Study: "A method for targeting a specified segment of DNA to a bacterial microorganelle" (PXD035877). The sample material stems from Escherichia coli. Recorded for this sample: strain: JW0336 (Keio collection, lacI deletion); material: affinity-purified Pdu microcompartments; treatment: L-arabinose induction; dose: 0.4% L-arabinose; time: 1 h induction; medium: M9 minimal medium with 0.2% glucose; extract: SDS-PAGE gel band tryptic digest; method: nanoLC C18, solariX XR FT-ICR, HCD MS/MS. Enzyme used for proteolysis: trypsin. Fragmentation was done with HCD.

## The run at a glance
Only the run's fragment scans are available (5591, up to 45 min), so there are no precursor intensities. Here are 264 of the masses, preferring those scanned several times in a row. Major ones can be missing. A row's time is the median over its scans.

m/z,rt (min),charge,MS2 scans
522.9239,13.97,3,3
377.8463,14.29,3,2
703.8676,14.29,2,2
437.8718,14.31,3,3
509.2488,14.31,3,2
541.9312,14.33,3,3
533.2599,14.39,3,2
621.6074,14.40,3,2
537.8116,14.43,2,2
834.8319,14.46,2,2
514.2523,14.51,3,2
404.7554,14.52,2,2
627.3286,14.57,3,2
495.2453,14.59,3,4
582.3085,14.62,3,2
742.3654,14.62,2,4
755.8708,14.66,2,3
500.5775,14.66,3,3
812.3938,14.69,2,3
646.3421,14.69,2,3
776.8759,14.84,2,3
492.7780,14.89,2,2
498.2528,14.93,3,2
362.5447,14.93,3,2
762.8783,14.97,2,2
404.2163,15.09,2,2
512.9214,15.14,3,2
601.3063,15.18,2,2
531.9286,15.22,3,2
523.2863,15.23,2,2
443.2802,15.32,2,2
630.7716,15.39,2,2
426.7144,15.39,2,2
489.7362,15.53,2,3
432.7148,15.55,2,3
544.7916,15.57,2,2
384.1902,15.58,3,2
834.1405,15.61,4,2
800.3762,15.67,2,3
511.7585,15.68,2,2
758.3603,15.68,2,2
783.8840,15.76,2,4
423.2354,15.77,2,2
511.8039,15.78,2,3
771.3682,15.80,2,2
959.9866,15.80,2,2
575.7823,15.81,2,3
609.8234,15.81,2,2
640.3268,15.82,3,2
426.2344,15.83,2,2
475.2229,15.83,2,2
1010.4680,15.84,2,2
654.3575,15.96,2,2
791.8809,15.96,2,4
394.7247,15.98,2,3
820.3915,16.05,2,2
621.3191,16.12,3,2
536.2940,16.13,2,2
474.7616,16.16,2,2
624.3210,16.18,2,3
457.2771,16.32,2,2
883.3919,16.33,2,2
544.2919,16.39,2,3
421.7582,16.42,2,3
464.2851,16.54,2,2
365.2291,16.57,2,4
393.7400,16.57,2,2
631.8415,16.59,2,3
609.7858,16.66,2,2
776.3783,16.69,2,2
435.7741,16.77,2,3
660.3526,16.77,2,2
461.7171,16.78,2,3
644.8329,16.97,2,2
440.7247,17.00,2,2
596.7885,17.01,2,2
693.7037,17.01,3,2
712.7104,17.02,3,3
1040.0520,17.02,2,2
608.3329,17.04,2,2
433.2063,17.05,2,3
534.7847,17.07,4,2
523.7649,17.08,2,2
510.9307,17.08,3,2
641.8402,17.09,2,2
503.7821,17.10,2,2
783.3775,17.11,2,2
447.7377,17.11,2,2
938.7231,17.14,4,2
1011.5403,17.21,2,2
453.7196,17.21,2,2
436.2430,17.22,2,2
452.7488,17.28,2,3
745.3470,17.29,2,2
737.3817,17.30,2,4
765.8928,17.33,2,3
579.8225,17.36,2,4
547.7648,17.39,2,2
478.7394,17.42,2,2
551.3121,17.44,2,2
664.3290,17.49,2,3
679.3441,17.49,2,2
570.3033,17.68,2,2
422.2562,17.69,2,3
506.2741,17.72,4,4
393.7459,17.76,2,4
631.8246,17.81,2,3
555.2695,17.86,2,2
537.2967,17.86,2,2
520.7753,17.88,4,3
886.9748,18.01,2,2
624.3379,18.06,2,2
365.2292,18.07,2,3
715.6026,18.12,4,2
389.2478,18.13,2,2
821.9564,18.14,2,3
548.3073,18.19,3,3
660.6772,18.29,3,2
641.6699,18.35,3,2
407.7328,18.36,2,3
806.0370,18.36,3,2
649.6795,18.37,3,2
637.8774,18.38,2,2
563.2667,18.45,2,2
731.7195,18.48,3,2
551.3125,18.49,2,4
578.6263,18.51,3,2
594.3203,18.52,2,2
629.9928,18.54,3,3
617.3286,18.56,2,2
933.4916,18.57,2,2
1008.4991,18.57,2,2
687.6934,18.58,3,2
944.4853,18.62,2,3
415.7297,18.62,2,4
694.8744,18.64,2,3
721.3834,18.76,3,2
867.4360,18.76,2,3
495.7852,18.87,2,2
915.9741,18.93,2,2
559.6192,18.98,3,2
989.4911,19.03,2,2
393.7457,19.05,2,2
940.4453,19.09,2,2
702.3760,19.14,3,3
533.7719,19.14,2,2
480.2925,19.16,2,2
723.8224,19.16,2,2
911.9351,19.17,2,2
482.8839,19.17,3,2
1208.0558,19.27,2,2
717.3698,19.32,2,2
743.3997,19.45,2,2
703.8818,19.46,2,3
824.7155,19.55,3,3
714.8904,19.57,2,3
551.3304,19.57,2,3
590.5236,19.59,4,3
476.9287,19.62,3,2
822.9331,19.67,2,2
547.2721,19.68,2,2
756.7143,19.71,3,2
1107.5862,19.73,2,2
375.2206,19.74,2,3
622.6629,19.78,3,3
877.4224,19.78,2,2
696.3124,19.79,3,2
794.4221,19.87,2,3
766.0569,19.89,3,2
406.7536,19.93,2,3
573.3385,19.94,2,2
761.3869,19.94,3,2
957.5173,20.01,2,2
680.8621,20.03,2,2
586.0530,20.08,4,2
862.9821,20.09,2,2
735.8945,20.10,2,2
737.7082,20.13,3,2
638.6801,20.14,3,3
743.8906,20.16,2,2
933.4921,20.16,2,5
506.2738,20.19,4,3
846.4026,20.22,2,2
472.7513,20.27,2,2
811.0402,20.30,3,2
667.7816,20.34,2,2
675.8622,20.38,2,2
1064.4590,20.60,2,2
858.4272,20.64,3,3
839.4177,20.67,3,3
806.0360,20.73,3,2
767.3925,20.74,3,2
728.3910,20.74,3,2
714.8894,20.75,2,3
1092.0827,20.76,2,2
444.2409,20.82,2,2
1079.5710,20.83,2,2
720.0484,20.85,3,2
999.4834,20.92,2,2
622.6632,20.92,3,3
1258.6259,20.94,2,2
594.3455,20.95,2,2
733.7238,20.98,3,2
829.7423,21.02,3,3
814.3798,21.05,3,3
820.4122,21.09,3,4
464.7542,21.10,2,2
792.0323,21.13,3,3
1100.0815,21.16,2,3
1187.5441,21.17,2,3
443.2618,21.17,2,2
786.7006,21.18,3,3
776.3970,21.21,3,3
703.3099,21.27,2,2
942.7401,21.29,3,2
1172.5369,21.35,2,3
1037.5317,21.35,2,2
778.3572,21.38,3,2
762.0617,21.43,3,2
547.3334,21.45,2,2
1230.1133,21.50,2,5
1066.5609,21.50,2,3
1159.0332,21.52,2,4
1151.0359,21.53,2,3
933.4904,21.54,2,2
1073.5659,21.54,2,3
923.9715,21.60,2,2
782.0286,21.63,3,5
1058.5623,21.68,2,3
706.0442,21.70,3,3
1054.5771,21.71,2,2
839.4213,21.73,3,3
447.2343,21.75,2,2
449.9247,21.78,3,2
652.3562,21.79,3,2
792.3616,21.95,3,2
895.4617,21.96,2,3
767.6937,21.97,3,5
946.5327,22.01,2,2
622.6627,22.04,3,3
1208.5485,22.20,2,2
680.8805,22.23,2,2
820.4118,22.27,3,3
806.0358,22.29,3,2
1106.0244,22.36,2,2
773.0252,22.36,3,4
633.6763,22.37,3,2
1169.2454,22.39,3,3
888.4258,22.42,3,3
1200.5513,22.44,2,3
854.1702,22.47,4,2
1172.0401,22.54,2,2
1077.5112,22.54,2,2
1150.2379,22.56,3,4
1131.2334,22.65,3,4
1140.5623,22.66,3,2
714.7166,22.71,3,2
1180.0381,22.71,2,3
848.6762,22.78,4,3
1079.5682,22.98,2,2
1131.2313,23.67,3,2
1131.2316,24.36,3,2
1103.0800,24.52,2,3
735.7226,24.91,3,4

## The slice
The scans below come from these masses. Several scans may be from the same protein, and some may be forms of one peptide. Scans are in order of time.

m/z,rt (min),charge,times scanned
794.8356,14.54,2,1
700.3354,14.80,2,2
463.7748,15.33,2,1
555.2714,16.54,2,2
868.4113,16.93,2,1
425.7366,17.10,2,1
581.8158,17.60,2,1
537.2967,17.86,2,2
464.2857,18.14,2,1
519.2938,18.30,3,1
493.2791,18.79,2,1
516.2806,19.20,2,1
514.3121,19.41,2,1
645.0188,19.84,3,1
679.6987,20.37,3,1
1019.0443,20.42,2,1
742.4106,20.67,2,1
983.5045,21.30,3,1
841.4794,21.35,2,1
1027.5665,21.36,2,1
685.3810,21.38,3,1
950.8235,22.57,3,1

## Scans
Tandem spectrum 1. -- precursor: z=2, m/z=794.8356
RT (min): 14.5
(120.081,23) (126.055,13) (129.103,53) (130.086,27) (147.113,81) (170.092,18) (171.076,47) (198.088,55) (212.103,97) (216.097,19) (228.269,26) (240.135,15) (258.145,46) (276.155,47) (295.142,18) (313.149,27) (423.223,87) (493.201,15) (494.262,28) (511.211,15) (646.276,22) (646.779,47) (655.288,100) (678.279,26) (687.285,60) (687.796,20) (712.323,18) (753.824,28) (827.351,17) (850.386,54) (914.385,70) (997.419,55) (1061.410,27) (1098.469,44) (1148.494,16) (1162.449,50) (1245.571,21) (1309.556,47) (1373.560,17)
Ion assignments: 147.113 (y1), 276.155 (y2), 423.223 (y3), 494.262 (y4), 712.323 (y6), 827.351 (y7), 914.385 (y8), 1061.410 (y9), 1162.449 (y10), 1373.560 (y12), 687.285 (y12(2+)), 216.097 (b2), 313.149 (b3), 129.103 (y1-H2O), 130.086 (y1-NH3), 258.145 (y2-H2O), 850.386 (y8-CH4SO), 997.419 (y9-CH4SO), 1098.469 (y10-CH4SO), 655.288 (y12-CH4SO(2+)), 678.279 (y12-H2O(2+)), 198.088 (b2-H2O), 295.142 (b3-H2O), 511.211 (b5-NH3), 212.103 (internal PN), 120.081 (imm(F))
ID: QSPNTM(ox)SDM(ox)AAFEK
Match probability: 0.99

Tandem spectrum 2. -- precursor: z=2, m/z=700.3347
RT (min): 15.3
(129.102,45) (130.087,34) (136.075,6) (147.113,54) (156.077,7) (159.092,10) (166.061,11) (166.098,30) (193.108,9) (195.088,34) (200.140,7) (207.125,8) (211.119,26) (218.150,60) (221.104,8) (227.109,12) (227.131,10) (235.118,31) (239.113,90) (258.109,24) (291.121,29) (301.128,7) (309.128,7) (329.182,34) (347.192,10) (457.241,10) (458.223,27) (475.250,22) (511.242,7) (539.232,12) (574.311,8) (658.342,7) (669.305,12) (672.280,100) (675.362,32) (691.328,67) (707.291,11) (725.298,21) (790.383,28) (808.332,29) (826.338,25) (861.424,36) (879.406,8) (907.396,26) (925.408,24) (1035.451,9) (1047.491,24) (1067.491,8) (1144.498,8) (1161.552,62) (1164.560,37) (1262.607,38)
Ion assignments: 147.113 (y1), 218.150 (y2), 347.192 (y3), 475.250 (y4), 574.311 (y5), 675.362 (y6), 790.383 (y7), 861.424 (y8), 1047.491 (y9), 1161.552 (y10), 1262.607 (y11), 239.113 (b2), 539.232 (b4), 725.298 (b6), 826.338 (b7), 925.408 (b8), 129.102 (y1-H2O), 130.087 (y1-NH3), 200.140 (y2-H2O), 329.182 (y3-H2O), 457.241 (y4-H2O), 458.223 (y4-NH3), 658.342 (y6-NH3), 221.104 (b2-H2O), 707.291 (b6-H2O), 808.332 (b7-H2O), 907.396 (b8-H2O), 1035.451 (b9-H2O), 211.119 (a2), 511.242 (a4), 691.328 (prec-H2O(2+)), 258.109 (internal QE), 301.128 (internal NW), 159.092 (imm(W))
ID: HTNWADTVQEAK
Match probability: 0.99

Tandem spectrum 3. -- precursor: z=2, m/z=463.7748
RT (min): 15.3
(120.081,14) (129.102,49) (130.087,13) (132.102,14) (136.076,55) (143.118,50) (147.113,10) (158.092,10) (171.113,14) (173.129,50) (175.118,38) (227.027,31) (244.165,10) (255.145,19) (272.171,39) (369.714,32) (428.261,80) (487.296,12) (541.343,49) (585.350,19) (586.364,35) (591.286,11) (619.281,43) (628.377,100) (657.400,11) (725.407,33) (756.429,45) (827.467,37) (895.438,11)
Ion assignments: 175.118 (y1), 272.171 (y2), 428.261 (y4), 541.343 (y5), 628.377 (y6), 756.429 (y7), 827.467 (y8), 171.113 (b2), 158.092 (y1-NH3), 255.145 (y2-NH3), 369.714 (y7-H2O(2+)), 143.118 (a2)
ID: VAQSLGVPR
Match probability: 0.99

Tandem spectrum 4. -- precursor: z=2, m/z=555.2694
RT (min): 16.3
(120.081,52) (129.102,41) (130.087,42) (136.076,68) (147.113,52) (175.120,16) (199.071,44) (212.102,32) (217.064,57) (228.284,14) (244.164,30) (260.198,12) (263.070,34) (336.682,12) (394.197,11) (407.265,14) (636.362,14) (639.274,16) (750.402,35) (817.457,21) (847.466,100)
Ion assignments: 147.113 (y1), 260.198 (y2), 407.265 (y3), 636.362 (y5), 847.466 (y7), 263.070 (b2), 129.102 (y1-H2O), 130.087 (y1-NH3), 199.071 (b2-CH4SO), 639.274 (b6-CH4SO), 212.102 (internal PN), 120.081 (imm(F))
ID: M(ox)DPNTQFLK
Match probability: 0.99

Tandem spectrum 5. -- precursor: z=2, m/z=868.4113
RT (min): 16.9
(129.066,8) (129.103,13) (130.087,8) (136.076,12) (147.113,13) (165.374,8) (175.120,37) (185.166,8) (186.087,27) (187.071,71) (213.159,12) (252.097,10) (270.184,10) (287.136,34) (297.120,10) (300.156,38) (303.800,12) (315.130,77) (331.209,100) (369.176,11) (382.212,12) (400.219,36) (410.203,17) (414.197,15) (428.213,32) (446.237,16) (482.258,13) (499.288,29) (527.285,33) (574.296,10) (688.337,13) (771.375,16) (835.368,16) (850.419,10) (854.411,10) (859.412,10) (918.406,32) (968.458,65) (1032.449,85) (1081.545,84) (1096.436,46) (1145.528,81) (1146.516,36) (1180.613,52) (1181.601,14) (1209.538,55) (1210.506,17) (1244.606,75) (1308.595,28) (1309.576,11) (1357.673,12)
Ion assignments: 175.120 (y1), 331.209 (y3), 446.237 (y4), 574.296 (y5), 688.337 (y6), 835.368 (y7), 1209.538 (y10), 1308.595 (y11), 129.066 (b2), 186.087 (b3), 315.130 (b4), 428.213 (b5), 527.285 (b6), 771.375 (y7-CH4SO), 918.406 (y8-CH4SO), 1032.449 (y9-CH4SO), 1244.606 (y11-CH4SO), 297.120 (b4-H2O), 410.203 (b5-H2O), 287.136 (a4), 400.219 (a5), 499.288 (a6), 859.412 (prec-H2O(2+)), 300.156 (internal GEI)
ID: GAGEIVLNM(ox)M(ox)NQDGVR
Match probability: 0.99

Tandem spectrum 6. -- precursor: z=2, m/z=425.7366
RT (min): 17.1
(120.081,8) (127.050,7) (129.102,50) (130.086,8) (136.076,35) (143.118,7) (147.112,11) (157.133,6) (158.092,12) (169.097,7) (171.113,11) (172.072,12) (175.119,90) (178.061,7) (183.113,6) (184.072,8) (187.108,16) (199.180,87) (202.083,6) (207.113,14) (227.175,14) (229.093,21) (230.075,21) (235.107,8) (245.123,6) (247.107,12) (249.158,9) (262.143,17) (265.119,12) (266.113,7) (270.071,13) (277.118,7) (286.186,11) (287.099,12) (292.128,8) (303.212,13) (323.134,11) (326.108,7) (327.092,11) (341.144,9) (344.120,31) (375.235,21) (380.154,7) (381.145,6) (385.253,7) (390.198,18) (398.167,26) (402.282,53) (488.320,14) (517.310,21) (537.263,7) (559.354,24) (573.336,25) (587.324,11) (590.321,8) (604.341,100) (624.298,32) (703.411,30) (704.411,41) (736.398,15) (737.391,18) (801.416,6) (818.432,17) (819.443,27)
Ion assignments: 147.112 (y1), 262.143 (y2), 390.198 (y4), 537.263 (y5), 624.298 (y6), 737.391 (y7), 227.175 (b2), 129.102 (y1-H2O), 130.086 (y1-NH3), 199.180 (a2), 120.081 (imm(F))
ID: ILSFGADK
Match probability: 0.99

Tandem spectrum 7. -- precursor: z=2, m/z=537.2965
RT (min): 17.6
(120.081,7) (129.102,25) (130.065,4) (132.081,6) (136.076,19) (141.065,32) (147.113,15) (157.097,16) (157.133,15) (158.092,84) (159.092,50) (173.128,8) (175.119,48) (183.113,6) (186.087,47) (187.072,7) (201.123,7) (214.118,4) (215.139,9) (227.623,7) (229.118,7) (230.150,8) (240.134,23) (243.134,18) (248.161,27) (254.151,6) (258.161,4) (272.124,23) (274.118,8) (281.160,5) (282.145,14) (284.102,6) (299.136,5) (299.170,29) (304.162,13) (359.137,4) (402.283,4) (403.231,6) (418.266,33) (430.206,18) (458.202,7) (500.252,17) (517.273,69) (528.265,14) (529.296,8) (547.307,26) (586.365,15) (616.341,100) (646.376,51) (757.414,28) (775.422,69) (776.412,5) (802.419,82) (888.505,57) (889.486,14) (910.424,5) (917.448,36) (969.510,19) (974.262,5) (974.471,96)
Ion assignments: 147.113 (y1), 248.161 (y2), 418.266 (y4), 547.307 (y5), 646.376 (y6), 775.422 (y7), 888.505 (y8), 186.087 (b2), 299.170 (b3), 129.102 (y1-H2O), 230.150 (y2-H2O), 529.296 (y5-H2O), 757.414 (y7-H2O), 281.160 (b3-H2O), 282.145 (b3-NH3), 158.092 (a2)
ID: NALEVEGLTK
Match probability: 0.99
Probably mixed in: VGDWVNVER [z=2] - 157.097 (b2), 175.119 (y1), 272.124 (b3), 304.162 (y2), 403.231 (y3), 458.202 (b4), 517.273 (y4), 616.341 (y5), 802.419 (y6), 917.448 (y7), 974.471 (y8)

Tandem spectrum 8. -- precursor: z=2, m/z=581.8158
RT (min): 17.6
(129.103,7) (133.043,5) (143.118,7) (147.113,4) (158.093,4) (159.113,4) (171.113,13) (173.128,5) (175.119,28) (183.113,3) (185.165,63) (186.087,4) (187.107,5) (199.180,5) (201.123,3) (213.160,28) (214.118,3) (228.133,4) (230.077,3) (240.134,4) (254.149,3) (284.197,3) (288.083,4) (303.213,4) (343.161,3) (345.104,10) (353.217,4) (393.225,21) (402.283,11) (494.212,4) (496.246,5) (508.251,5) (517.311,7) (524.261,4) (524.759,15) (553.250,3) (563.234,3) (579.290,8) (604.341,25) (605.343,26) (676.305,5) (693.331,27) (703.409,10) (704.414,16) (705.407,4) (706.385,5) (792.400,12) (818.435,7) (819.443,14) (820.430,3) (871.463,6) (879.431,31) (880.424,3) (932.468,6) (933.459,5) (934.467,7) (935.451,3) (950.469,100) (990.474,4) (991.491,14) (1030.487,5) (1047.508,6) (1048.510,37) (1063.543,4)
Ion assignments: 175.119 (y1), 393.225 (y3), 508.251 (y4), 579.290 (y5), 693.331 (y6), 792.400 (y7), 879.431 (y8), 950.469 (y9), 1063.543 (y10), 213.160 (b2), 284.197 (b3), 158.093 (y1-NH3), 676.305 (y6-NH3), 353.217 (b4-H2O), 185.165 (a2), 159.113 (internal SV-CO), 186.087 (internal NA), 187.107 (internal SV), 214.118 (internal VN)
ID: VIASVNADFAR
Match probability: 0.99

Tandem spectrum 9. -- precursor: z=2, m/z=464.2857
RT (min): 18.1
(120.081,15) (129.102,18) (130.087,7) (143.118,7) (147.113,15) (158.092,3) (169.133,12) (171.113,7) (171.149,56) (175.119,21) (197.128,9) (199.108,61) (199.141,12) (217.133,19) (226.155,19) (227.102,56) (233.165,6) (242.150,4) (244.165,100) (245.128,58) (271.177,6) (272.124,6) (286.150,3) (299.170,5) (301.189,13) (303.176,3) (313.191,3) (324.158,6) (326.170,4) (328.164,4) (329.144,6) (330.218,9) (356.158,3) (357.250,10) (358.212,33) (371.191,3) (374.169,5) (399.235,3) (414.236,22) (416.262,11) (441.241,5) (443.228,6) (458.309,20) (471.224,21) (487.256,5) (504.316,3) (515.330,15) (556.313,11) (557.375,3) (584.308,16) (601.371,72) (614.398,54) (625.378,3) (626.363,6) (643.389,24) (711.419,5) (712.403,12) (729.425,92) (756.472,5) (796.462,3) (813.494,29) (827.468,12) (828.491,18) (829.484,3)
Ion assignments: 175.119 (y1), 458.309 (y4), 557.375 (y5), 614.398 (y6), 729.425 (y7), 828.491 (y8), 199.141 (b2), 371.191 (b4), 158.092 (y1-NH3), 271.177 (y2-NH3), 711.419 (y7-H2O), 712.403 (y7-NH3), 171.149 (a2), 272.124 (internal VDG), 329.144 (internal DGVG)
ID: VVDGVGILR
Match probability: 0.99
Probably mixed in: VPEPFIPK [z=2] - 147.113 (y1), 197.128 (b2), 244.165 (y2), 326.170 (b3), 357.250 (y3), 504.316 (y4), 601.371 (y5), 827.468 (y7)

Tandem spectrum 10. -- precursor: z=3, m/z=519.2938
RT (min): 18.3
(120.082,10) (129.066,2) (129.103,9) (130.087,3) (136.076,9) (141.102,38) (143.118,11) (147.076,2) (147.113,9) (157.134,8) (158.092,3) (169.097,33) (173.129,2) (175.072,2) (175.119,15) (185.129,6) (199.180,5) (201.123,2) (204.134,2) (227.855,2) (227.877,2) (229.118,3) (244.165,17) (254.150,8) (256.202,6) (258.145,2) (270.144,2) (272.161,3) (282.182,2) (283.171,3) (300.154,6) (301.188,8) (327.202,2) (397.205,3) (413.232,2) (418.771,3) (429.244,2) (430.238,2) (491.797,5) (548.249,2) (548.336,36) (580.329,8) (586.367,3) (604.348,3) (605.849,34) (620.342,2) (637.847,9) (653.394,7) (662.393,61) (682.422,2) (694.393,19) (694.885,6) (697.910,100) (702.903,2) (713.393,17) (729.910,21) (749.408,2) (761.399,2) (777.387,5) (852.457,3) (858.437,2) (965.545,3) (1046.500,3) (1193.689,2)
Ion assignments: 175.119 (y1), 777.387 (y7), 580.329 (y10(2+)), 637.847 (y11(2+)), 694.393 (y12(2+)), 729.910 (y13(2+)), 169.097 (b2), 282.182 (b3), 397.205 (b4), 158.092 (y1-NH3), 430.238 (y4-CH4SO), 713.393 (y7-CH4SO), 548.336 (y10-CH4SO(2+)), 605.849 (y11-CH4SO(2+)), 662.393 (y12-CH4SO(2+)), 697.910 (y13-CH4SO(2+)), 141.102 (a2), 254.150 (internal VTA-H2O), 272.161 (internal VTA), 300.154 (internal ALD)
ID: PALDLIRPSVTAM(ox)R
Match probability: 0.90

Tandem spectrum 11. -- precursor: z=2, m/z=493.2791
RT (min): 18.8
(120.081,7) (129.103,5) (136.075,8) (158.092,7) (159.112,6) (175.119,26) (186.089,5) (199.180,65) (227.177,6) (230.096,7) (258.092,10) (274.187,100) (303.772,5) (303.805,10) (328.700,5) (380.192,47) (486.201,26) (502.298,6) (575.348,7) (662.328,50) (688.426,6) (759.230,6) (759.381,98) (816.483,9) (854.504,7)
Ion assignments: 175.119 (y1), 274.187 (y2), 502.298 (y4), 662.328 (y5), 759.381 (y6), 380.192 (y6(2+)), 227.177 (b2), 158.092 (y1-NH3), 199.180 (a2), 230.096 (internal PC(cam)-CO), 258.092 (internal PC(cam)), 486.201 (internal PC(cam)LD)
ID: IIPC(cam)LDVR
Match probability: 0.99

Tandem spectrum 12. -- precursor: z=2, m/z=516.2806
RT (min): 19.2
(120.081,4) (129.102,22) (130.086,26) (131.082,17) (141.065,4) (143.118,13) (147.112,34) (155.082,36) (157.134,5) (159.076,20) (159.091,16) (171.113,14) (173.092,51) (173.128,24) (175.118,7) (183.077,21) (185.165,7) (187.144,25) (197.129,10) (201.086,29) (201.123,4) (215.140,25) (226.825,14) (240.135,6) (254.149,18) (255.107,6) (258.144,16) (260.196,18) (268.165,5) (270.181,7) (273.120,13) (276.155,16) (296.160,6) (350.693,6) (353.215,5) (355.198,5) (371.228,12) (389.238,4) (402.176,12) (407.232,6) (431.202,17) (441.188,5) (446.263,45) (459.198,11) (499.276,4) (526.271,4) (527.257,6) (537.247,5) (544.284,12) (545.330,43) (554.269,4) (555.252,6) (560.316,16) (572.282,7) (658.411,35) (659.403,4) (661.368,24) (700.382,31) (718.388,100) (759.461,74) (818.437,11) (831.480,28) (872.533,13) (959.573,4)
Ion assignments: 147.112 (y1), 260.196 (y2), 560.316 (y4), 661.368 (y5), 718.388 (y6), 831.480 (y7), 201.086 (b2), 129.102 (y1-H2O), 130.086 (y1-NH3), 700.382 (y6-H2O), 350.693 (y6-H2O(2+)), 407.232 (y7-H2O(2+)), 183.077 (b2-H2O), 296.160 (b3-H2O), 173.092 (a2), 255.107 (internal GTN-H2O), 273.120 (internal GTN), 402.176 (internal TNW), 459.198 (internal GTNW), 159.091 (imm(W))
ID: EALGTNWLK
Match probability: 0.99

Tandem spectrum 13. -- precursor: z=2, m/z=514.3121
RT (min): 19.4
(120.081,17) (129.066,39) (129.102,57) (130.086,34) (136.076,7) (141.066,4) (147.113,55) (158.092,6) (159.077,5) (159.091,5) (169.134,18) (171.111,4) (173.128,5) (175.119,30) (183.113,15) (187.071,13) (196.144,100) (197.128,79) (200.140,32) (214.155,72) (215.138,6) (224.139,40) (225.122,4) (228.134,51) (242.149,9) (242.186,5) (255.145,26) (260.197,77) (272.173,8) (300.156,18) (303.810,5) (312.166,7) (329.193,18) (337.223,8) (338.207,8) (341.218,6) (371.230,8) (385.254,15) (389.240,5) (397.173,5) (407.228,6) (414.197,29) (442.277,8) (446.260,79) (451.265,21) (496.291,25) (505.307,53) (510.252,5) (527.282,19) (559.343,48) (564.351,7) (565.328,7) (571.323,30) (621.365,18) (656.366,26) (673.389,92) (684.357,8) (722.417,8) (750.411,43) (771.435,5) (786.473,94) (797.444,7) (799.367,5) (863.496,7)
Ion assignments: 147.113 (y1), 260.197 (y2), 389.240 (y3), 446.260 (y4), 559.343 (y5), 673.389 (y6), 786.473 (y7), 242.149 (b2), 129.102 (y1-H2O), 130.086 (y1-NH3), 242.186 (y2-H2O), 371.230 (y3-H2O), 656.366 (y6-NH3), 224.139 (b2-H2O), 225.122 (b2-NH3), 337.223 (b3-H2O), 338.207 (b3-NH3), 451.265 (b4-H2O), 564.351 (b5-H2O), 750.411 (b7-H2O), 863.496 (b8-H2O), 214.155 (a2), 505.307 (prec-H2O(2+)), 159.077 (internal GE-CO), 171.111 (internal IG), 187.071 (internal GE), 200.140 (internal IN-CO), 228.134 (internal IN), 300.156 (internal IGE), 341.218 (internal IIN), 414.197 (internal NIGE)
ID: QIINIGELK
Match probability: 0.99

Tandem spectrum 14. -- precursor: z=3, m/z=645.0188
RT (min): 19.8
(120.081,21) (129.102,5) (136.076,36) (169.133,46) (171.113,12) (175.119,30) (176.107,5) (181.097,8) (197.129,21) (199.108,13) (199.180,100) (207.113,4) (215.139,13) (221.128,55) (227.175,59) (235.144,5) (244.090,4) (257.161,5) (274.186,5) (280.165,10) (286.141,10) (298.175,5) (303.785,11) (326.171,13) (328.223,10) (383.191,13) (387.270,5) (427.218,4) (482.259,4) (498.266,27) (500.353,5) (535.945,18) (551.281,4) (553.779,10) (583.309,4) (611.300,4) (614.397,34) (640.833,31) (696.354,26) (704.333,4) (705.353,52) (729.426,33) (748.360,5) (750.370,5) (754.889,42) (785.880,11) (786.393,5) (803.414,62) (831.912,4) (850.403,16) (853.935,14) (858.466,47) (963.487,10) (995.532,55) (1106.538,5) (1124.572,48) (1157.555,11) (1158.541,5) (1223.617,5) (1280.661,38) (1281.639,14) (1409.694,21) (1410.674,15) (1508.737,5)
Ion assignments: 175.119 (y1), 274.186 (y2), 387.270 (y3), 500.353 (y4), 614.397 (y5), 729.426 (y6), 858.466 (y7), 995.532 (y8), 498.266 (y8(2+)), 1124.572 (y9), 1280.661 (y11), 640.833 (y11(2+)), 1409.694 (y12), 705.353 (y12(2+)), 754.889 (y13(2+)), 803.414 (y14(2+)), 535.945 (y14(3+)), 853.935 (y15(2+)), 227.175 (b2), 328.223 (b3), 257.161 (y2-NH3), 553.779 (y9-H2O(2+)), 696.354 (y12-H2O(2+)), 199.180 (a2), 169.133 (internal PV-CO), 171.113 (internal TP-CO), 181.097 (internal TP-H2O), 197.129 (internal PV), 199.108 (internal TP), 215.139 (internal LT), 280.165 (internal TPV-H2O), 286.141 (internal VEG), 298.175 (internal TPV), 326.171 (internal PVE), 383.191 (internal PVEG), 427.218 (internal TPVE), 482.259 (internal PVEGV), 611.300 (internal PVEGVE)
ID: LLTPVEGVEHEDNLIVR
Match probability: 0.99

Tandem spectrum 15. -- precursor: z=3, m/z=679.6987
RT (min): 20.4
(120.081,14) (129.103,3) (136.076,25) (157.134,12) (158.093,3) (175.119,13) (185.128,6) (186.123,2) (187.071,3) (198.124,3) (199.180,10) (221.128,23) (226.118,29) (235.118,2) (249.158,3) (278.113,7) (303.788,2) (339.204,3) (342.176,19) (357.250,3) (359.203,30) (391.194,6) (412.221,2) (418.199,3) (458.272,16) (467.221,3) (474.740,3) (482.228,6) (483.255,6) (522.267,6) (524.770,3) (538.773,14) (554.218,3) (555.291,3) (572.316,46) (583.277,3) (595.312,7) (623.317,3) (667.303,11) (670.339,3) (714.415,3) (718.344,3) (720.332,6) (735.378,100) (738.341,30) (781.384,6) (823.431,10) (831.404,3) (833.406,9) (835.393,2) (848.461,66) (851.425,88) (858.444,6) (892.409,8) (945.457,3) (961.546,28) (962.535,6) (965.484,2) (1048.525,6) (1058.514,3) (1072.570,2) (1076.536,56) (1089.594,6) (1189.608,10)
Ion assignments: 175.119 (y1), 359.203 (y3), 458.272 (y4), 572.316 (y5), 735.378 (y6), 848.461 (y7), 961.546 (y8), 1089.594 (y9), 185.128 (b2), 522.267 (b5), 623.317 (b6), 738.341 (b7), 851.425 (b8), 474.740 (b9(2+)), 1076.536 (b10), 538.773 (b10(2+)), 595.312 (b11(2+)), 158.093 (y1-NH3), 342.176 (y3-NH3), 221.128 (y4-NH3(2+)), 555.291 (y5-NH3), 718.344 (y6-NH3), 1072.570 (y9-NH3), 720.332 (b7-H2O), 157.134 (a2), 823.431 (a8), 198.124 (internal PQ-CO), 226.118 (internal PQ), 278.113 (internal YN), 339.204 (internal LPQ), 391.194 (internal LYN), 467.221 (internal HTDL), 136.076 (imm(Y))
ID: AIAEHTDLPQILYNVPSR
Match probability: 0.99

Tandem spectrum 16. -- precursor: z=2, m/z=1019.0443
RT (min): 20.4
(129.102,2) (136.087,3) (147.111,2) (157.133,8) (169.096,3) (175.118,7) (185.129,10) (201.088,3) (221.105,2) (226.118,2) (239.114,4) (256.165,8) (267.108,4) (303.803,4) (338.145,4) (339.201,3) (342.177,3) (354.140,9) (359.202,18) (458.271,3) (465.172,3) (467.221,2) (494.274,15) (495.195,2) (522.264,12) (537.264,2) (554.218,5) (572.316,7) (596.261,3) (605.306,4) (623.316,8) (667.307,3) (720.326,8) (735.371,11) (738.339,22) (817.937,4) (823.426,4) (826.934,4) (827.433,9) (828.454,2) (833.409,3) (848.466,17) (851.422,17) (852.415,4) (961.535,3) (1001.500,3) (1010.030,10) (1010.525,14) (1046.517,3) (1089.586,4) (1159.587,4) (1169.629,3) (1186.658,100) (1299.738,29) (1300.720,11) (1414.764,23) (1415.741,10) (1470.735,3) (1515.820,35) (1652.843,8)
The same neutral mass as scan 15, at another charge and at about the same time. Recurring here: scan 15's y1, y3, y4, y5, y6, y7, y8 and y9.
Ion assignments: 175.118 (y1), 359.202 (y3), 458.271 (y4), 572.316 (y5), 735.371 (y6), 848.466 (y7), 961.535 (y8), 1089.586 (y9), 1186.658 (y10), 1299.738 (y11), 1414.764 (y12), 1515.820 (y13), 1652.843 (y14), 826.934 (y14(2+)), 185.129 (b2), 256.165 (b3), 522.264 (b5), 623.316 (b6), 738.339 (b7), 851.422 (b8), 342.177 (y3-NH3), 1169.629 (y10-NH3), 817.937 (y14-H2O(2+)), 605.306 (b6-H2O), 720.326 (b7-H2O), 833.409 (b8-H2O), 157.133 (a2), 494.274 (a5), 823.426 (a8), 1010.030 (prec-H2O(2+)), 1010.525 (prec-NH3(2+)), 201.088 (internal AE), 221.105 (internal HT-H2O), 226.118 (internal PQ), 239.114 (internal HT), 267.108 (internal EH), 338.145 (internal AEH), 339.201 (internal LPQ), 354.140 (internal HTD), 467.221 (internal HTDL)
ID: AIAEHTDLPQILYNVPSR
Match probability: 0.99

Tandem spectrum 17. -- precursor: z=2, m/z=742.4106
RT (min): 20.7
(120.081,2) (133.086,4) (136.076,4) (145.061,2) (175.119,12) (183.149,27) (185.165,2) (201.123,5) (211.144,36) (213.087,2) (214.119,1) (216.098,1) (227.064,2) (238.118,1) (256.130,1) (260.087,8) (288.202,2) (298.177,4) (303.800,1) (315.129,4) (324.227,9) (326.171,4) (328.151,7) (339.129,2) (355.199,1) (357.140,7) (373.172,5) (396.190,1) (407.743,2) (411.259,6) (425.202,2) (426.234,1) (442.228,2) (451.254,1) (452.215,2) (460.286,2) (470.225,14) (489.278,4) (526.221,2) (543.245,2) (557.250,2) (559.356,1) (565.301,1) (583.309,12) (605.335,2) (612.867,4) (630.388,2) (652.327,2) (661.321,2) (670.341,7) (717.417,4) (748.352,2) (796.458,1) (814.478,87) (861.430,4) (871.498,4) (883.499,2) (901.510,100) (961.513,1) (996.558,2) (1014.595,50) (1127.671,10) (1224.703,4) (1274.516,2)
Ion assignments: 175.119 (y1), 288.202 (y2), 460.286 (y4), 559.356 (y5), 630.388 (y6), 717.417 (y7), 814.478 (y8), 407.743 (y8(2+)), 901.510 (y9), 451.254 (y9(2+)), 1014.595 (y10), 1127.671 (y11), 612.867 (y12(2+)), 145.061 (b2), 260.087 (b3), 357.140 (b4), 470.225 (b5), 583.309 (b6), 670.341 (b7), 796.458 (y8-H2O), 883.499 (y9-H2O), 339.129 (b4-H2O), 452.215 (b5-H2O), 565.301 (b6-H2O), 652.327 (b7-H2O), 442.228 (a5), 183.149 (internal PL-CO), 201.123 (internal LS), 211.144 (internal PL), 213.087 (internal DP), 238.118 (internal PSA-H2O), 256.130 (internal PSA), 298.177 (internal LSP), 324.227 (internal PLL), 326.171 (internal DPL), 355.199 (internal PSAV), 411.259 (internal PLLS), 426.234 (internal PSAVA)
ID: SGDPLLSPSAVATLR
Match probability: 0.99

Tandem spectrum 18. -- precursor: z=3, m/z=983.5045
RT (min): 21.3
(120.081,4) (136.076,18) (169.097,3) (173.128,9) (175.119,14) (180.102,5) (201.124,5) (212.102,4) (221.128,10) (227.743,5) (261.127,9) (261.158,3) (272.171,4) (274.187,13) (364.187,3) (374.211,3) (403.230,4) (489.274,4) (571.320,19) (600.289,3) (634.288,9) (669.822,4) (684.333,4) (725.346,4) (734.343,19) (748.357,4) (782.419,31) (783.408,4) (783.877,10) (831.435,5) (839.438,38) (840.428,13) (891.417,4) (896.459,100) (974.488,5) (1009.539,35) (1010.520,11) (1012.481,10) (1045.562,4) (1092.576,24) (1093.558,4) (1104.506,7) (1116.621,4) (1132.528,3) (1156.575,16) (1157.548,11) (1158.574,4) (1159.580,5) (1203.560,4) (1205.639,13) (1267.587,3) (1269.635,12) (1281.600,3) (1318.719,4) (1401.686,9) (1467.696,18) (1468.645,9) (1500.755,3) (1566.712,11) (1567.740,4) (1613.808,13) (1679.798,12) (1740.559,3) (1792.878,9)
Ion assignments: 175.119 (y1), 274.187 (y2), 403.230 (y3), 571.320 (y5), 782.419 (y7), 839.438 (y8), 896.459 (y9), 1009.539 (y10), 1156.575 (y11), 201.124 (b2), 364.187 (b3), 1012.481 (b11), 1281.600 (b14), 669.822 (b15(2+)), 1467.696 (b16), 734.343 (b16(2+)), 783.877 (b17(2+)), 840.428 (b18(2+)), 1092.576 (y11-CH4SO), 725.346 (b16-H2O(2+)), 173.128 (a2), 169.097 (internal PA), 212.102 (internal PN), 261.127 (internal IM(ox)), 374.211 (internal LIM(ox)), 136.076 (imm(Y))
ID: SLYAGAAHGPSPTAGEVLIM(ox)LGGPNPAEVR
Match probability: 0.99

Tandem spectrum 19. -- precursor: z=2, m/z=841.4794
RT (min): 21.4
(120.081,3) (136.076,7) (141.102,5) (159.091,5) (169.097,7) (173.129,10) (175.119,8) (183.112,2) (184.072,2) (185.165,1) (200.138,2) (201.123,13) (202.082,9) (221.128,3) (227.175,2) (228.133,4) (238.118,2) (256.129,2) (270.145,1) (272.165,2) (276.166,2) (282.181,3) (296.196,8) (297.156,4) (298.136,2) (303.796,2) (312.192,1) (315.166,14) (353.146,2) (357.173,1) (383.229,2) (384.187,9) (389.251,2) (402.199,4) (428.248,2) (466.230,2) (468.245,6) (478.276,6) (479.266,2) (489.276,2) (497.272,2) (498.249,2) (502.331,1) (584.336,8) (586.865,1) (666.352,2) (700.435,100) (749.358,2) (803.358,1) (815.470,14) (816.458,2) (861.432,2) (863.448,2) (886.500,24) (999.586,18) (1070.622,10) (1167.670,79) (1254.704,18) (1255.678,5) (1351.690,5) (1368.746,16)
Ion assignments: 175.119 (y1), 276.166 (y2), 389.251 (y3), 502.331 (y4), 700.435 (y6), 815.470 (y7), 886.500 (y8), 999.586 (y9), 1070.622 (y10), 1167.670 (y11), 584.336 (y11(2+)), 1254.704 (y12), 1368.746 (y13), 201.123 (b2), 428.248 (b4), 183.112 (b2-H2O), 296.196 (b3-H2O), 497.272 (b5-H2O), 498.249 (b5-NH3), 666.352 (b7-NH3), 173.129 (a2), 141.102 (internal PA-CO), 169.097 (internal PA), 184.072 (internal NS-H2O), 200.138 (internal IN-CO), 202.082 (internal NS), 227.175 (internal LI), 228.133 (internal IN), 238.118 (internal SPA-H2O), 256.129 (internal SPA), 282.181 (internal PAL), 297.156 (internal SIN-H2O), 312.192 (internal PTL), 315.166 (internal SIN), 402.199 (internal SINS), 468.245 (internal PALAD)
ID: ISINSPALADPTLITR
Match probability: 0.99

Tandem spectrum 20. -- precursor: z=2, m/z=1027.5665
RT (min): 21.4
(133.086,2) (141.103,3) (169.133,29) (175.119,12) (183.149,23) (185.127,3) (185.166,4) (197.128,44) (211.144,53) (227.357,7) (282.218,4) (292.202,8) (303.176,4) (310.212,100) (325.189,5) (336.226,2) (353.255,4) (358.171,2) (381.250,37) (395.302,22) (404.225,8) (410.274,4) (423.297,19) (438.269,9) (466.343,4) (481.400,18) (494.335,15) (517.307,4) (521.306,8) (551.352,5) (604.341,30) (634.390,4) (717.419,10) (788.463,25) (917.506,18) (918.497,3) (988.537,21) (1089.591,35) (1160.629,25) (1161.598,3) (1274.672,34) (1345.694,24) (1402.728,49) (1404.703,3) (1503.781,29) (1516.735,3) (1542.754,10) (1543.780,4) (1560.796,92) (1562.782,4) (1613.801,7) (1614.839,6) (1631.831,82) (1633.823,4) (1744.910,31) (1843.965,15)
Ion assignments: 175.119 (y1), 303.176 (y2), 404.225 (y3), 517.307 (y4), 604.341 (y5), 717.419 (y6), 788.463 (y7), 917.506 (y8), 988.537 (y9), 1089.591 (y10), 1160.629 (y11), 1274.672 (y12), 1345.694 (y13), 1402.728 (y14), 1503.781 (y15), 1560.796 (y16), 1631.831 (y17), 1744.910 (y18), 1843.965 (y19), 211.144 (b2), 310.212 (b3), 423.297 (b4), 494.335 (b5), 551.352 (b6), 1543.780 (y16-NH3), 292.202 (b3-H2O), 634.390 (b7-H2O), 183.149 (a2), 282.218 (a3), 395.302 (a4), 169.133 (internal PV-CO), 185.127 (internal IA), 197.128 (internal PV), 358.171 (internal ANAT), 381.250 (internal PVIA), 438.269 (internal PVIAG)
ID: IPVIAGTGANATAEAISLTQR
Match probability: 0.99

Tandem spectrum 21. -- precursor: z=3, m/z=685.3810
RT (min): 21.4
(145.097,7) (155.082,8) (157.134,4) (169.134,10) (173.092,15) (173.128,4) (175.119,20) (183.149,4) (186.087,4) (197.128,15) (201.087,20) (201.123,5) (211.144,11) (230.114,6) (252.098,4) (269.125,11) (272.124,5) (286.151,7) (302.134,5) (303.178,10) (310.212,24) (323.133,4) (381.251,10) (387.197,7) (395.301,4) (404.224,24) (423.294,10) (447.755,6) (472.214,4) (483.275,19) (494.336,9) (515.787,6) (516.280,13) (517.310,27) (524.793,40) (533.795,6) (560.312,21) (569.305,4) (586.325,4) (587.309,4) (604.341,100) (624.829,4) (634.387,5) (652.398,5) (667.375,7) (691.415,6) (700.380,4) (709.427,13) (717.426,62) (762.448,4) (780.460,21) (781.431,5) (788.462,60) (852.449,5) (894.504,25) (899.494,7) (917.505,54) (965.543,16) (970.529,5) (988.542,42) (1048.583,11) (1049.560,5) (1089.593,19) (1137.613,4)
Same neutral mass as scan 20, in a different charge state and at about the same time. The peaks in common include that scan's y3, y4, y5, y6, y7, y8, y9 and y10.
Ion assignments: 175.119 (y1), 303.178 (y2), 404.224 (y3), 517.310 (y4), 604.341 (y5), 717.426 (y6), 788.462 (y7), 917.505 (y8), 988.542 (y9), 1089.593 (y10), 211.144 (b2), 310.212 (b3), 423.294 (b4), 494.336 (b5), 652.398 (b7), 709.427 (b8), 780.460 (b9), 894.504 (b10), 965.543 (b11), 286.151 (y2-NH3), 387.197 (y3-NH3), 586.325 (y5-H2O), 587.309 (y5-NH3), 899.494 (y8-H2O), 970.529 (y9-H2O), 634.387 (b7-H2O), 691.415 (b8-H2O), 762.448 (b9-H2O), 1048.583 (b12-H2O), 1049.560 (b12-NH3), 183.149 (a2), 395.301 (a4), 145.097 (internal AT-CO), 155.082 (internal AT-H2O), 169.134 (internal PV-CO), 173.092 (internal AT), 173.128 (internal IS-CO), 186.087 (internal AN), 197.128 (internal PV), 201.087 (internal AE), 201.123 (internal IS), 230.114 (internal TQ), 272.124 (internal AEA), 302.134 (internal TAE), 381.251 (internal PVIA)
ID: IPVIAGTGANATAEAISLTQR
Match probability: 0.98

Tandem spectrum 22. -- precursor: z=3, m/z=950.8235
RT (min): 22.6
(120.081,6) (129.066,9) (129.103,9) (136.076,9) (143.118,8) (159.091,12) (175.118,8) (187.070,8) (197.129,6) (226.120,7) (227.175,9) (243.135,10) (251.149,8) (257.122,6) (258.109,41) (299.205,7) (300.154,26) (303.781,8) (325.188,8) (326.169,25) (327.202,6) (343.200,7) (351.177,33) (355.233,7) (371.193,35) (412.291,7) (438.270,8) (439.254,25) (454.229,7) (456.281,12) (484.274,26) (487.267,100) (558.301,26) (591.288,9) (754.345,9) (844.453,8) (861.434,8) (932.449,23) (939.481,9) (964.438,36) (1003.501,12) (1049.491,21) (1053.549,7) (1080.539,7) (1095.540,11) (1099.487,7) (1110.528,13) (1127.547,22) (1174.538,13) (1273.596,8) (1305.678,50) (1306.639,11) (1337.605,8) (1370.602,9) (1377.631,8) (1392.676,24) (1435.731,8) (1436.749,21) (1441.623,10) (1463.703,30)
Ion assignments: 487.267 (y4), 558.301 (y5), 1174.538 (y11), 1337.605 (y12), 964.438 (y17(2+)), 1049.491 (y19(2+)), 1127.547 (y21(2+)), 129.066 (b2), 258.109 (b3), 371.193 (b4), 484.274 (b5), 129.103 (y1-H2O), 932.449 (y17-CH4SO(2+)), 456.281 (a5), 226.120 (internal APG), 300.154 (internal GEL), 325.188 (internal VAPG), 326.169 (internal PVE), 327.202 (internal LGVG), 439.254 (internal IPVE), 454.229 (internal PVEQ), 591.288 (internal PVEQH), 754.345 (internal PVEQHY), 136.076 (imm(Y)), 159.091 (imm(W))
ID: AGELLLGVGIPVEQHYGPM(ox)SEVAPGWK
Match probability: 0.90

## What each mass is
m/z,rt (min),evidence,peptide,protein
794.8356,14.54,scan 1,QSPNTM(ox)SDM(ox)AAFEK,cyoA
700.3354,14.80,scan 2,HTNWADTVQEAK,thiD
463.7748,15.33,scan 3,VAQSLGVPR,elyC
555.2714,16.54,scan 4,M(ox)DPNTQFLK,yidA
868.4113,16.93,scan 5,GAGEIVLNM(ox)M(ox)NQDGVR,hisF
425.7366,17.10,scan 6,ILSFGADK,hisF
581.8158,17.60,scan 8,VIASVNADFAR,eutL
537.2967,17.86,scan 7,NALEVEGLTK,ybiT
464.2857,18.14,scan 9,VVDGVGILR,ycdX
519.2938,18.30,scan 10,PALDLIRPSVTAM(ox)R,eutL
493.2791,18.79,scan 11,IIPC(cam)LDVR,hisF
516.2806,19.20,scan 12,EALGTNWLK,thiG
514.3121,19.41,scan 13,QIINIGELK,hisF
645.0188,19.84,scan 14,LLTPVEGVEHEDNLIVR,ispE
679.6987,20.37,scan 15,AIAEHTDLPQILYNVPSR,dapA
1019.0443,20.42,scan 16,AIAEHTDLPQILYNVPSR,dapA
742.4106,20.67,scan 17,SGDPLLSPSAVATLR,thiD
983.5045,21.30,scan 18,SLYAGAAHGPSPTAGEVLIM(ox)LGGPNPAEVR,eutL
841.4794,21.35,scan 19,ISINSPALADPTLITR,hisF
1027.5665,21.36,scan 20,IPVIAGTGANATAEAISLTQR,dapA
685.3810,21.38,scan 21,IPVIAGTGANATAEAISLTQR,dapA
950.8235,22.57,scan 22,AGELLLGVGIPVEQHYGPM(ox)SEVAPGWK,ybiT

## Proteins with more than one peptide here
- Scans 2 and 17: 2 peptides of Hydroxymethylpyrimidine/phosphomethylpyrimidine kinase (thiD, P76422). These scans cover residues 112-126 and 226-237 of its 266 residues.
- Scans 5, 6, 11, 13 and 19: 5 peptides of Imidazole glycerol phosphate synthase subunit HisF (hisF, P60665). These scans cover residues 6-13, 92-115, 170-185 and 237-245 of its 258 residues.
- Scans 7 and 22: 2 peptides of Probable ATP-binding protein YbiT (ybiT, P0A9U5). These scans cover residues 135-161 and 318-327 of its 530 residues.
- Scans 8, 10 and 18: 3 peptides of Bacterial microcompartment shell protein EutL (eutL, P76541). These scans cover residues 2-26 and 68-97 of its 219 residues.
- Scans 15, 16, 20 and 21: 2 peptides of 4-hydroxy-tetrahydrodipicolinate synthase (dapA, P63944). These scans cover residues 71-91 and 121-138 of its 292 residues.